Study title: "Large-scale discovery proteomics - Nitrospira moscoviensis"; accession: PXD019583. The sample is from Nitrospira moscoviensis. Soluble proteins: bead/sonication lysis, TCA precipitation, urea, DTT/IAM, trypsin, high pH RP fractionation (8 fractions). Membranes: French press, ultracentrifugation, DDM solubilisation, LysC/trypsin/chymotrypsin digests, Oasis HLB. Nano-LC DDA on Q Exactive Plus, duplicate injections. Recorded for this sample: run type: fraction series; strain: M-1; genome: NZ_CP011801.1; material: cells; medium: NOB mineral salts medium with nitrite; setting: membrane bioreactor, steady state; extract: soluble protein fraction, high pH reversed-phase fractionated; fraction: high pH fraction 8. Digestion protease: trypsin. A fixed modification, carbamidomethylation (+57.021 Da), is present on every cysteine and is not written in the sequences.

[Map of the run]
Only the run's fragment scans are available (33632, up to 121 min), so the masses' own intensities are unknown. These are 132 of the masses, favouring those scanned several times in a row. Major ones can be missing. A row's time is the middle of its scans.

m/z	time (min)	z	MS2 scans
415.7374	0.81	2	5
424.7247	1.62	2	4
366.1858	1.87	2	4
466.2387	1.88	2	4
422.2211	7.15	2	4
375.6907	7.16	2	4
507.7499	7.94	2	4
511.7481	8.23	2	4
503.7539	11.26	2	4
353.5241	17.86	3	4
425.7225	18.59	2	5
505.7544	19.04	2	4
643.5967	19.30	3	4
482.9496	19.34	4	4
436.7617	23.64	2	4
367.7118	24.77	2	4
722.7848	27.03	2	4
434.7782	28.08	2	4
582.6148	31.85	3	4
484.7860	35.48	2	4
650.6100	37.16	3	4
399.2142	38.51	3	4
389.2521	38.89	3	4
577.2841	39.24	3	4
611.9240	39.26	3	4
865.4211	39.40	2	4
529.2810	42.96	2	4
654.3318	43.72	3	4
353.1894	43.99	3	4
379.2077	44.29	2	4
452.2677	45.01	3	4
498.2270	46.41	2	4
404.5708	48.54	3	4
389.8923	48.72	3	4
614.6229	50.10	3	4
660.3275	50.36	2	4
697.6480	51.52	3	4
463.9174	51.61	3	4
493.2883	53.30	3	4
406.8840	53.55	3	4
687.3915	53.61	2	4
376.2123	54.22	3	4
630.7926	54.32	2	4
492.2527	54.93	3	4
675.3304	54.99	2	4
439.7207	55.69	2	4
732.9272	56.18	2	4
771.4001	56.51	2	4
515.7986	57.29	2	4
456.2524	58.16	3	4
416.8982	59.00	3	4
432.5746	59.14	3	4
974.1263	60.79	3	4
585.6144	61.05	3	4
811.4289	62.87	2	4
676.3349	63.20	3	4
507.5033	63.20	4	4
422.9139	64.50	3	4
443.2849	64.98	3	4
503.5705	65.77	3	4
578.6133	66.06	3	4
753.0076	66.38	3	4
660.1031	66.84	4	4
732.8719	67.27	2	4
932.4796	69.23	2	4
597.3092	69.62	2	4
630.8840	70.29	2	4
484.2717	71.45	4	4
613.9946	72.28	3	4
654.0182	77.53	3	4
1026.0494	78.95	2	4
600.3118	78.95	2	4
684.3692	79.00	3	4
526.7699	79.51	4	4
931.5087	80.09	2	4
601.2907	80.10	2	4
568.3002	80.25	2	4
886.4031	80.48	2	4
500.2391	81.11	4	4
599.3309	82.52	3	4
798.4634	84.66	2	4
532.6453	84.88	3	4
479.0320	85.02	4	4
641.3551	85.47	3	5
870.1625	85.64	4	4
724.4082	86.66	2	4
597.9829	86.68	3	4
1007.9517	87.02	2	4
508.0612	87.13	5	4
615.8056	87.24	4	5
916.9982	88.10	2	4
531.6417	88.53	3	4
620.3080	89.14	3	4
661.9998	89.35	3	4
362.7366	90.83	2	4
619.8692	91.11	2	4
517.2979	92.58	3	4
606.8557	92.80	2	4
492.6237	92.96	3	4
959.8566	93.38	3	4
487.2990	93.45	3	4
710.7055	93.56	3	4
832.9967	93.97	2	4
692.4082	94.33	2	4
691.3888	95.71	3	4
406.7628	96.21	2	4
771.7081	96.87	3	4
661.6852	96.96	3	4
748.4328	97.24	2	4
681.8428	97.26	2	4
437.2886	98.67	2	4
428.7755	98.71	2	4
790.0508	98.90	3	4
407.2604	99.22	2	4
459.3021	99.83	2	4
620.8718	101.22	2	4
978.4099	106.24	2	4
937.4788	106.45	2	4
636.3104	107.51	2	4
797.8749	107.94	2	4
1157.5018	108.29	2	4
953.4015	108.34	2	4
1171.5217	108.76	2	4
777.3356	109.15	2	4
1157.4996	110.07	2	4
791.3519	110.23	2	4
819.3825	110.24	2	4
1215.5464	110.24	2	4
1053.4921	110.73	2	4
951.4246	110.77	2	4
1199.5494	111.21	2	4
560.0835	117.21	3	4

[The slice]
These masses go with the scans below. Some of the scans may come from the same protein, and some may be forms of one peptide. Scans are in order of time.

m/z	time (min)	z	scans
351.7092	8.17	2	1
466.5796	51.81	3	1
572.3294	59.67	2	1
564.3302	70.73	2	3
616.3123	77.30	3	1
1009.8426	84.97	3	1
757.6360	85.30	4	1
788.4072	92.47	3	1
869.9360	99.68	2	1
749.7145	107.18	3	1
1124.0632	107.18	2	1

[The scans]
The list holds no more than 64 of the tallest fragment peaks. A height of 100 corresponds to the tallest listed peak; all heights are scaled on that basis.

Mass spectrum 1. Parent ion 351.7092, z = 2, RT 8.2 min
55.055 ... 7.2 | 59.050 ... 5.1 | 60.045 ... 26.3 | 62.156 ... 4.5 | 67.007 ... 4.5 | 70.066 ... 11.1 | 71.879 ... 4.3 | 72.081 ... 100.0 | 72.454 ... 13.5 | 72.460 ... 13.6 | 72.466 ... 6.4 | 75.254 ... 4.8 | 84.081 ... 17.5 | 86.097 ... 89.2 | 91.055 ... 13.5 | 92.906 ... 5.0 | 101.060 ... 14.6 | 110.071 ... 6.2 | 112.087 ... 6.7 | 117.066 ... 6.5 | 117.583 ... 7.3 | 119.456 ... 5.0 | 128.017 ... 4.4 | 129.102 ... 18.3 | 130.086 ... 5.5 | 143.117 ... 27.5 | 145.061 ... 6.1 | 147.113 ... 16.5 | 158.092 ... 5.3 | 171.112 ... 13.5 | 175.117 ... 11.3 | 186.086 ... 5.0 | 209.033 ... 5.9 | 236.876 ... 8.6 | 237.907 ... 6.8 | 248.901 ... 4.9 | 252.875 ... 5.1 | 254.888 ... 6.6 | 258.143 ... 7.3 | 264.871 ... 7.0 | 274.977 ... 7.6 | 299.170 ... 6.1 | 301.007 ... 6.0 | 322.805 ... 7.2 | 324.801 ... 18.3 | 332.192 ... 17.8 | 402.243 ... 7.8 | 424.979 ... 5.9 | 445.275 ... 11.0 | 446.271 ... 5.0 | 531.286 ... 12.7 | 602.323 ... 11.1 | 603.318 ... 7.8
Peptide candidates:
1. SGLIGQK: 90%
Peak labels: y1 (147.113), y3 (332.192), y4 (445.275), b2 (145.061), b3 (258.143), y1-H2O (129.102), y1-NH3 (130.086), a1 (60.045), a2 (117.066), internal IGQ (299.170), K-NH3 immonium (84.081), L/I immonium (86.097)

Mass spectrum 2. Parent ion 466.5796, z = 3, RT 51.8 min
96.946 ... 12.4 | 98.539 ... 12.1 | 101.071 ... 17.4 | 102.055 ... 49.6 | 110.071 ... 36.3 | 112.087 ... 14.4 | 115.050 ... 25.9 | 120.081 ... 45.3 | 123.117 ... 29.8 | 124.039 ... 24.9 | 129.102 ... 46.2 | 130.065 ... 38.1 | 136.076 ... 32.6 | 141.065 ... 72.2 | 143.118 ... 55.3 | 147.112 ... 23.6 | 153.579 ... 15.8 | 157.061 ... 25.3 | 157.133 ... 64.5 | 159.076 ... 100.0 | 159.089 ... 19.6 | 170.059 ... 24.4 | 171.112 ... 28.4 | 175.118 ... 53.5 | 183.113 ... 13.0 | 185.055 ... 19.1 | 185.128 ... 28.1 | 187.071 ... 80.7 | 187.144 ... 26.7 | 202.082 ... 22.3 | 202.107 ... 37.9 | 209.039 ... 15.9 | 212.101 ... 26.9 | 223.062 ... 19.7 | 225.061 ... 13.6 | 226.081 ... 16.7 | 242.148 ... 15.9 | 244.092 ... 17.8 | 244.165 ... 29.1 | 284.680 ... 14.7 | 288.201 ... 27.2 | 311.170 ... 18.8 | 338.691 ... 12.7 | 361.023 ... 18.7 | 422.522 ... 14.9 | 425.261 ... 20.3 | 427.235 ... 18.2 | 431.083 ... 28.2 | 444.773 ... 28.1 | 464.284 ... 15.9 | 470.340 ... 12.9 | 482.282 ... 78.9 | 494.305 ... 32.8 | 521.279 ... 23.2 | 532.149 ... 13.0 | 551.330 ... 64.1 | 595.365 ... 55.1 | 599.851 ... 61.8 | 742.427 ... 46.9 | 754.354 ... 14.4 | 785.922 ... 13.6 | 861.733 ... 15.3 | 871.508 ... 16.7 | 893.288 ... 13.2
Peptide candidates:
1. GEGLGNQFLGHIR: 99%
Peak labels: y1 (175.118), y2 (288.201), y3 (425.261), y4 (482.282), y5 (595.365), y6 (742.427), y9(2+) (521.279), b2 (187.071), b3 (244.092), y7-NH3(2+) (427.235), b3-H2O (226.081), a2 (159.076), Q immonium (101.071), E immonium (102.055), H immonium (110.071), R-NH3 immonium (112.087), F immonium (120.081)

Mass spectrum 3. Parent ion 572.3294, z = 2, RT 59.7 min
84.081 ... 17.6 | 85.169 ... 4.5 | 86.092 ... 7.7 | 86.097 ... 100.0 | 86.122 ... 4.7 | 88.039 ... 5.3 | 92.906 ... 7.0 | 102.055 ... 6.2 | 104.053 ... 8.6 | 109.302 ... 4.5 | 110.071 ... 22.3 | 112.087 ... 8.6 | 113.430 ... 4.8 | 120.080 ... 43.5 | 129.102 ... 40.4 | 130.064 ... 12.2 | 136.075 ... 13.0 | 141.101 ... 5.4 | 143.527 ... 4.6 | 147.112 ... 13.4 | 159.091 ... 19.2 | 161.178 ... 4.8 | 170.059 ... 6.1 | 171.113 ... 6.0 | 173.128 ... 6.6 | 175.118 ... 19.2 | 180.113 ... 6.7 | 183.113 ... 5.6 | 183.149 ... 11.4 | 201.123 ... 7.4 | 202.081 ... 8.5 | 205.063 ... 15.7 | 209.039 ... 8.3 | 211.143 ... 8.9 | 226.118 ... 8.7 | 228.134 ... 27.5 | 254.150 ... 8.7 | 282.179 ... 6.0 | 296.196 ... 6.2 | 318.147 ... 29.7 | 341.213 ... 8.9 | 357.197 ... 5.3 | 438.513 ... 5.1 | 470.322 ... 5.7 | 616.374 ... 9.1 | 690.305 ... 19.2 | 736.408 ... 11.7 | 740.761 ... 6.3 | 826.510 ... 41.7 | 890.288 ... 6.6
Peptide candidates:
1. M(+15.99)GIPIVALTGR: 90%
Peak labels: y1 (175.118), y6 (616.374), y8 (826.510), b2 (205.063), b3 (318.147), b3-CH4SO (254.150), L/I immonium (86.097), M immonium (104.053), R-NH3 immonium (112.087)

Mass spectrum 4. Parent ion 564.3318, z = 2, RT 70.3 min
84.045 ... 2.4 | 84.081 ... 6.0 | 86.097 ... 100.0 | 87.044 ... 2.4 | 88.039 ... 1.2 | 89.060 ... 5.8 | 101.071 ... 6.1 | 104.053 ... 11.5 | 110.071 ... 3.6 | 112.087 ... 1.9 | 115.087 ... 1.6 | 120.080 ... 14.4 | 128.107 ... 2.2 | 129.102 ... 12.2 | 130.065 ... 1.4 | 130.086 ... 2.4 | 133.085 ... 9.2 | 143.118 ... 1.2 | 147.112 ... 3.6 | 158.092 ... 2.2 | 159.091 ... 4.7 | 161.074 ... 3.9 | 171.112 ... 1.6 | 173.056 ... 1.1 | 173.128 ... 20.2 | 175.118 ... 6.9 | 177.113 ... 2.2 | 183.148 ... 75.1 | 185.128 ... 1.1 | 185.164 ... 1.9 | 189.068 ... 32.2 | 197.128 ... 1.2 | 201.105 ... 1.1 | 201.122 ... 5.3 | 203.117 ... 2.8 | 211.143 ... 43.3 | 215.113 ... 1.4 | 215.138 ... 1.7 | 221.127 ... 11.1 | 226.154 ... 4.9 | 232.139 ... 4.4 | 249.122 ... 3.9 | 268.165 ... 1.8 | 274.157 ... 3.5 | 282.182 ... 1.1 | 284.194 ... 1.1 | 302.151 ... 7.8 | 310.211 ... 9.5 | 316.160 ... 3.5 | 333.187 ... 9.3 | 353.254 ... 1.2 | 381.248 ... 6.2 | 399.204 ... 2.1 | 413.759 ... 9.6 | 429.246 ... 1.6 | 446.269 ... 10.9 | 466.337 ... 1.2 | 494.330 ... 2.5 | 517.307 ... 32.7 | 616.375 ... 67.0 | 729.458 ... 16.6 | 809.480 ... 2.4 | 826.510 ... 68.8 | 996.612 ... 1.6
Compared with scan 3, the neutral mass is about 16.00 Da lighter. Recurring here: that scan's y1, y6 and y8. Shifted by that mass: scan 3's b2 to 189.068, b3 to 302.151.
Peptide candidates:
1. MGIPIVALTGR: 99%
Peak labels: y1 (175.118), y2 (232.139), y3 (333.187), y4 (446.269), y5 (517.307), y6 (616.375), y7 (729.458), y8 (826.510), y8(2+) (413.759), y10 (996.612), b2 (189.068), b3 (302.151), b4 (399.204), y1-NH3 (158.092), y2-NH3 (215.113), y3-NH3 (316.160), y4-NH3 (429.246), y8-NH3 (809.480), a2 (161.074), a3 (274.157), internal GI-CO (143.118), internal GI (171.112), internal IP-CO (183.148), internal AL (185.128), internal LT-H2O (197.128), internal IP (211.143), internal LT (215.138), internal GIP (268.165), internal IVA (284.194), internal PIV (310.211), internal GIPI (381.248), internal PIVAL (494.330), L/I immonium (86.097), M immonium (104.053), R-NH3 immonium (112.087)

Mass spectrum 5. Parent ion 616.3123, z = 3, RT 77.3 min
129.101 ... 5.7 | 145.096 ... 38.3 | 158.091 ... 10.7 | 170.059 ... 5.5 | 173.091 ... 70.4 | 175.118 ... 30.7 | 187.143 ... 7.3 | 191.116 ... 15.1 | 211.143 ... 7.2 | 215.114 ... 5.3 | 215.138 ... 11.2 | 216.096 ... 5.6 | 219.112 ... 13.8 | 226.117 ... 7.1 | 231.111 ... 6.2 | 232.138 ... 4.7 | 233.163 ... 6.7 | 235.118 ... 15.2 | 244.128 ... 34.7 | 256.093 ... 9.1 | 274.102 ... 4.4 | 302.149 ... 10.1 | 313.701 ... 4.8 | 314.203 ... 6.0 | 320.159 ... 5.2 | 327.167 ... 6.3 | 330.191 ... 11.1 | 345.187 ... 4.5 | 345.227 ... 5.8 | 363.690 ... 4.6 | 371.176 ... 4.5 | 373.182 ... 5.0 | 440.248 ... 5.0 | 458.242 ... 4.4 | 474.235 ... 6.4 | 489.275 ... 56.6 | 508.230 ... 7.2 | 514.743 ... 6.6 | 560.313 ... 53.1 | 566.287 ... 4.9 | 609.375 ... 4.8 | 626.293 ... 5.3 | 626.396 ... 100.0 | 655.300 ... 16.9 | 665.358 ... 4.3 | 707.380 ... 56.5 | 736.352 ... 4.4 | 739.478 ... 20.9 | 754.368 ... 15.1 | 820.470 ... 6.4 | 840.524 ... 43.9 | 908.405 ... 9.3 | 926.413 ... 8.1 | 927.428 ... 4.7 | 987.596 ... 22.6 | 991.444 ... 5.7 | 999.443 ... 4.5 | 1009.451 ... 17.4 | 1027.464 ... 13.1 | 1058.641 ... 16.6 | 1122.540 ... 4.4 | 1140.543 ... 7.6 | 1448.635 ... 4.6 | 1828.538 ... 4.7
Peptide candidates:
1. HPICFVGDTLFAGSIGR: 99%
Peak labels: y1 (175.118), y2 (232.138), y3 (345.227), y5 (489.275), y6 (560.313), y7 (707.380), y8 (820.470), b2 (235.118), b4 (508.230), b5 (655.300), b6 (754.368), b8 (926.413), b9 (1027.464), b10 (1140.543), y1-NH3 (158.091), y2-NH3 (215.114), y7-H2O(2+) (345.187), b3-H2O (330.191), b6-H2O (736.352), b8-H2O (908.405), b9-H2O (1009.451), b10-H2O (1122.540), internal AGS (216.096), internal GDT-H2O (256.093), internal GDT (274.102), internal PIC (371.176)
Further peaks fit a co-eluting peptide: TAAFTLPLLQR/2 at m/z 615.86, with b2 (173.091), b3 (244.128), y5 (626.396), y6 (739.478), y7 (840.524), y8 (987.596)

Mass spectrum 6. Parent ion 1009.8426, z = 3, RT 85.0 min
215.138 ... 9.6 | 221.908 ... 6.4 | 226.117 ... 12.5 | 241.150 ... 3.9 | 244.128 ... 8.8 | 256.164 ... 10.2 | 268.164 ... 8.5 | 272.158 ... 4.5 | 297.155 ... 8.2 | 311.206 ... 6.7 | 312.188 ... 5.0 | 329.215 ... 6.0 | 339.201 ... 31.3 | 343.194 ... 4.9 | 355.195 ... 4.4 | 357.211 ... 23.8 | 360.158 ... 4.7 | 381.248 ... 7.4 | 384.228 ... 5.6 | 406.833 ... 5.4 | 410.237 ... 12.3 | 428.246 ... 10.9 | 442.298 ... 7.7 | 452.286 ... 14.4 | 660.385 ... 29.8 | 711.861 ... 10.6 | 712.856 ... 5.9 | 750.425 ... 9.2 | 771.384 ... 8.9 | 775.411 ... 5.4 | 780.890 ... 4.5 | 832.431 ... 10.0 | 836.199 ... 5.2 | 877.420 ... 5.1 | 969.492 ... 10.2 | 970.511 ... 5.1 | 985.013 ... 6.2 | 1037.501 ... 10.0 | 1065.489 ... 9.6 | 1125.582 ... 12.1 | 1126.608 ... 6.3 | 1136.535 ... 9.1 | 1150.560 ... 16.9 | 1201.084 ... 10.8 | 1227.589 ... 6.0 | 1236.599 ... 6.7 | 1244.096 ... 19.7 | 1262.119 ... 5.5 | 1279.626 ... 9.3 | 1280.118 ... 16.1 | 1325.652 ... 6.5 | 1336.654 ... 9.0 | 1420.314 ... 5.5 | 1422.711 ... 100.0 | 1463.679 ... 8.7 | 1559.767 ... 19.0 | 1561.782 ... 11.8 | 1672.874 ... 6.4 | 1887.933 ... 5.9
Peptide candidates:
1. IAATLASTGTSSFFLHPAEGVHGDLGMLAR: 90%
Peak labels: y6 (660.385), y7 (775.411), y8 (832.431), y9 (969.492), y11 (1125.582), y13 (1325.652), y14 (1422.711), y14(2+) (711.861), y15 (1559.767), y16 (1672.874), y24(2+) (1244.096), y25(2+) (1279.626), b3 (256.164), b4 (357.211), y12-H2O (1236.599), y15-H2O(2+) (771.384), b4-H2O (339.201), b5-H2O (452.286), a4 (329.215), internal TL (215.138), internal AAT-H2O (226.117), internal AAT (244.128), internal LAS (272.158), y25(2+)+i (1280.118)

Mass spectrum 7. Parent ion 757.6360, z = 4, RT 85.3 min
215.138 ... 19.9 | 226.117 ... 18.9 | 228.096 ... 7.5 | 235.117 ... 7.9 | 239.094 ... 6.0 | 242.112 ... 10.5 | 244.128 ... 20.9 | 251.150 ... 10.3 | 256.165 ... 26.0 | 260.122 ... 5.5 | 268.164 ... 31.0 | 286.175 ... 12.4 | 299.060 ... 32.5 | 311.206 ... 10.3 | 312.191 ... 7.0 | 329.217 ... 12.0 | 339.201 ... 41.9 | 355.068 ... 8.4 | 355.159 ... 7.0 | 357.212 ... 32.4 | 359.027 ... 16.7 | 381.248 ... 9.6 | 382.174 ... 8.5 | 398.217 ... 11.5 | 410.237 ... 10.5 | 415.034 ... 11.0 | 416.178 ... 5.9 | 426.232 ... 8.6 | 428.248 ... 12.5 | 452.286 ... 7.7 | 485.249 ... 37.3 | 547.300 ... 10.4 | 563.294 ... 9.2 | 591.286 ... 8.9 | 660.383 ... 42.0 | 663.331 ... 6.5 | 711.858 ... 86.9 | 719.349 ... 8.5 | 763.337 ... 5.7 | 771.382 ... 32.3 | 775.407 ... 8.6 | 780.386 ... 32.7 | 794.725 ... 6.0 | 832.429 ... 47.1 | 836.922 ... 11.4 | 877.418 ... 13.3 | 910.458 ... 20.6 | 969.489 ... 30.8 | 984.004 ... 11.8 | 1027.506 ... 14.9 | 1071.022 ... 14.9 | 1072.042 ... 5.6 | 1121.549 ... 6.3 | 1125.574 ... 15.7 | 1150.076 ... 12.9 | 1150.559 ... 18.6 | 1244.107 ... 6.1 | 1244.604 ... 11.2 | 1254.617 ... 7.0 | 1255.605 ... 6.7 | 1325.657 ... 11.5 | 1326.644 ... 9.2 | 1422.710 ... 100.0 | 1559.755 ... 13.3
Same neutral mass as scan 6, in a different charge state and at about the same time. The peaks in common include that scan's y8, y9, y11, y13, y14, y14(2+), y15 and y24(2+).
Peptide candidates:
1. IAATLASTGTSSFFLHPAEGVHGDLGMLAR: 99%
Peak labels: y5 (547.300), y6 (660.383), y7 (775.407), y8 (832.429), y9 (969.489), y9(2+) (485.249), y11 (1125.574), y11(2+) (563.294), y12 (1254.617), y13 (1325.657), y13(2+) (663.331), y14 (1422.710), y14(2+) (711.858), y15 (1559.755), y15(2+) (780.386), y16(2+) (836.922), y17(2+) (910.458), y18(2+) (984.004), y19(2+) (1027.506), y20(2+) (1071.022), y21(2+) (1121.549), y22(2+) (1150.076), y24(2+) (1244.107), b3 (256.165), b4 (357.212), y15-H2O(2+) (771.382), b4-H2O (339.201), b5-H2O (452.286), a4 (329.217), internal TL (215.138), internal AAT-H2O (226.117), internal HP (235.117), internal AST-H2O (242.112), internal AAT (244.128), internal LH (251.150), internal AST (260.122), internal ATL-H2O (268.164), internal ATL (286.175), internal PAEG (355.159), internal SFF (382.174), internal FLH (398.217), internal PAEGVH (591.286), y24(2+)+i (1244.604)

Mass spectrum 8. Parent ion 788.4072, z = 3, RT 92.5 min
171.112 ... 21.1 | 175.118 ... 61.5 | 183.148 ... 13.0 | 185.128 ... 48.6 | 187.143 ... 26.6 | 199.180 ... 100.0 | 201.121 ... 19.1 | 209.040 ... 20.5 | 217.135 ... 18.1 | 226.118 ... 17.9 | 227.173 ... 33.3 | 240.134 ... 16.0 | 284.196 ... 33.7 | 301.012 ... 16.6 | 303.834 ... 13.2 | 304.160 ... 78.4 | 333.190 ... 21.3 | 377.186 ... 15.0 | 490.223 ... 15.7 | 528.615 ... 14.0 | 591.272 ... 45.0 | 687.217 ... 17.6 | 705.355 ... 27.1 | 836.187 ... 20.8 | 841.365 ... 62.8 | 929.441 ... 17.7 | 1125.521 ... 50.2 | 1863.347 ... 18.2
Peptide candidates:
1. LIGLLDKGEWLGNLSYTADER: 90%
Peak labels: y1 (175.118), y2 (304.160), y4 (490.223), y5 (591.272), y7 (841.365), y10 (1125.521), b2 (227.173), b3 (284.196), a2 (199.180), internal IG (171.112), internal LS (201.121)

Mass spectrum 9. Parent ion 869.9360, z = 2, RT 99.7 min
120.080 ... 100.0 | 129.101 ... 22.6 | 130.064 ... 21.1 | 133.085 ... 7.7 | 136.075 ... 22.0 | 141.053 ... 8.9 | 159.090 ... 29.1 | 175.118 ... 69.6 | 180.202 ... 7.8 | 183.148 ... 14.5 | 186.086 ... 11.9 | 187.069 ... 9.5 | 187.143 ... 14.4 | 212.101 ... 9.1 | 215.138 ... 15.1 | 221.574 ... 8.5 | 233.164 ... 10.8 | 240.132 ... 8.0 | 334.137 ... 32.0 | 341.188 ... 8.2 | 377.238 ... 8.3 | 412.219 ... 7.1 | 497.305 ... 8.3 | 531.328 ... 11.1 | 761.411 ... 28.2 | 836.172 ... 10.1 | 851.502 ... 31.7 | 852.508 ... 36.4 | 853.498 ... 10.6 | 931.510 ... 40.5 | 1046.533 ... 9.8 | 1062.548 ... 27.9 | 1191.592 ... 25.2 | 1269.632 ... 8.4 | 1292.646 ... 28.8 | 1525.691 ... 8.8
Peptide candidates:
1. ADFLTEMGLTESGLVR: 99%
Peak labels: y1 (175.118), y5 (531.328), y7 (761.411), y9 (931.510), y10 (1062.548), y11 (1191.592), y12 (1292.646), b2 (187.069), b3 (334.137), internal LT-CO (187.143), internal LT (215.138), F immonium (120.080)

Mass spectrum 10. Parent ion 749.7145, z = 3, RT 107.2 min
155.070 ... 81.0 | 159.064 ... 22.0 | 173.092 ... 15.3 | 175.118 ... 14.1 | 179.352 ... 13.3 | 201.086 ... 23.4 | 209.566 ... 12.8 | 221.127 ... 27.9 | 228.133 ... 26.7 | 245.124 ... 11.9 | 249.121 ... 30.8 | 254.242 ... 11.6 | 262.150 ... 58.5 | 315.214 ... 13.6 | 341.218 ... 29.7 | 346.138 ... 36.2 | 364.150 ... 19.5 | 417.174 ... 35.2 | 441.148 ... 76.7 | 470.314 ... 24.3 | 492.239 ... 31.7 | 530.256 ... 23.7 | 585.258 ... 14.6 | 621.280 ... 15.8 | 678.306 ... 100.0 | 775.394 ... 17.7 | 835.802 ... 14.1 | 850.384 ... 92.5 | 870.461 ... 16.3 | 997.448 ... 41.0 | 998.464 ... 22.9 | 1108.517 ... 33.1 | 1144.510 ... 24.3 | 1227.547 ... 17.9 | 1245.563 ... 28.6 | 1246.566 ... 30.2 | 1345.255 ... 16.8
Peptide candidates:
1. EAYALLNLITFFTAGETESR selected as M+1: 99%
Peak labels: y1 (175.118), y2 (262.150), y4 (492.239), y5 (621.280), y6 (678.306), y8 (850.384), y9 (997.448), y10 (1144.510), y11 (1245.563), b2 (201.086), b3 (364.150), b7 (775.394), y2-NH3 (245.124), y11-H2O (1227.547), b3-H2O (346.138), b4-H2O (417.174), b5-H2O (530.256), b8-H2O (870.461), a2 (173.092), internal TF-CO (221.127), internal LN (228.133), internal TF (249.121), internal LLN (341.218), y11+i (1246.566)

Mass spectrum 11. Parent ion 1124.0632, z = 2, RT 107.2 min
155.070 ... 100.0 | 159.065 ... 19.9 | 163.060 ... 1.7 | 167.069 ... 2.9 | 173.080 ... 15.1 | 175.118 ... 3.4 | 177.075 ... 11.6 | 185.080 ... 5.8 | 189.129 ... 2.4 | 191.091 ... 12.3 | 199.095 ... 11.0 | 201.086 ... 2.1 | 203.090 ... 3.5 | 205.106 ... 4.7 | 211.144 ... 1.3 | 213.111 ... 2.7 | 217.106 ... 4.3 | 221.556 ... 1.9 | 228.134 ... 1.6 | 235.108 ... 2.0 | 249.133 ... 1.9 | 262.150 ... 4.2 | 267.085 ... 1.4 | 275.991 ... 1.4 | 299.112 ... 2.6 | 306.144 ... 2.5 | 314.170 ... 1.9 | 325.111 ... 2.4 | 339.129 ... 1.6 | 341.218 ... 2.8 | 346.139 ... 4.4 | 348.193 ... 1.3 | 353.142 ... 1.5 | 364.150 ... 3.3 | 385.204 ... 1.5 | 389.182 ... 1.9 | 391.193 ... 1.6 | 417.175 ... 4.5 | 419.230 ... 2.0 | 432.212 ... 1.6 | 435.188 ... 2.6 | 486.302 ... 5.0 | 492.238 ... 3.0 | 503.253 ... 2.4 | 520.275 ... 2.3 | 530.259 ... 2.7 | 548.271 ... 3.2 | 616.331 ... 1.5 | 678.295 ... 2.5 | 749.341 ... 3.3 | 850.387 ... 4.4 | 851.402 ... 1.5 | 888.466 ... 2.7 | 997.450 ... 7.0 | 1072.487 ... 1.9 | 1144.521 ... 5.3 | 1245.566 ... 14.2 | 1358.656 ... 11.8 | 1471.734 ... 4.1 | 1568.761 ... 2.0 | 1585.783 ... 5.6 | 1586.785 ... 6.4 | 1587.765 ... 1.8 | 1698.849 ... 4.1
Peptide candidates:
1. EAYALLNLITFFTAGETESR selected as M+1: 99%
Peak labels: y1 (175.118), y2 (262.150), y3 (391.193), y4 (492.238), y6 (678.295), y7 (749.341), y8 (850.387), y9 (997.450), y10 (1144.521), y11 (1245.566), y12 (1358.656), y13 (1471.734), y14 (1585.783), y15 (1698.849), b2 (201.086), b3 (364.150), b4 (435.188), b5 (548.271), b8 (888.466), y14-NH3 (1568.761), b3-H2O (346.139), b4-H2O (417.175), b5-H2O (530.259), a5 (520.275), internal AYA (306.144), internal LLN (341.218), internal YAL (348.193), internal AYAL (419.230), y14+i (1586.785)

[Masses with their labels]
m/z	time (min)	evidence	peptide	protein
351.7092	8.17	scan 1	SGLIGQK	kdsD
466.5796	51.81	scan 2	GEGLGNQFLGHIR	ychF
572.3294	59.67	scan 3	M(+15.99)GIPIVALTGR	kdsD
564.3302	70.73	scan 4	MGIPIVALTGR	kdsD
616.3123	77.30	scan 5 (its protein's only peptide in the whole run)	HPICFVGDTLFAGSIGR	Putative Hydrolase with N-terminal DNA-binding domain (A0A0K2GJ50) (rests on one peptide)
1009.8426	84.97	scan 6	IAATLASTGTSSFFLHPAEGVHGDLGMLAR	kdsD
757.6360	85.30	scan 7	IAATLASTGTSSFFLHPAEGVHGDLGMLAR	kdsD
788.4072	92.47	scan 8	LIGLLDKGEWLGNLSYTADER	ychF
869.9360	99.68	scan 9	ADFLTEMGLTESGLVR	ychF
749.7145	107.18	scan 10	EAYALLNLITFFTAGETESR selected as M+1	ychF
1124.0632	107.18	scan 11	EAYALLNLITFFTAGETESR selected as M+1	ychF

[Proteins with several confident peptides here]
- Scans 1, 3, 4, 6 and 7: 3 peptides of D-arabinose 5-phosphate isomerase (kdsD, A0A0K2GFH1). These scans cover residues 73-109 and 135-145 of its 342 residues.
- Scans 2, 8, 9, 10 and 11: 4 peptides of Ribosome-binding ATPase YchF (ychF, A0A0K2G823). These scans cover residues 83-95, 168-188, 253-268 and 272-291 of its 363 residues.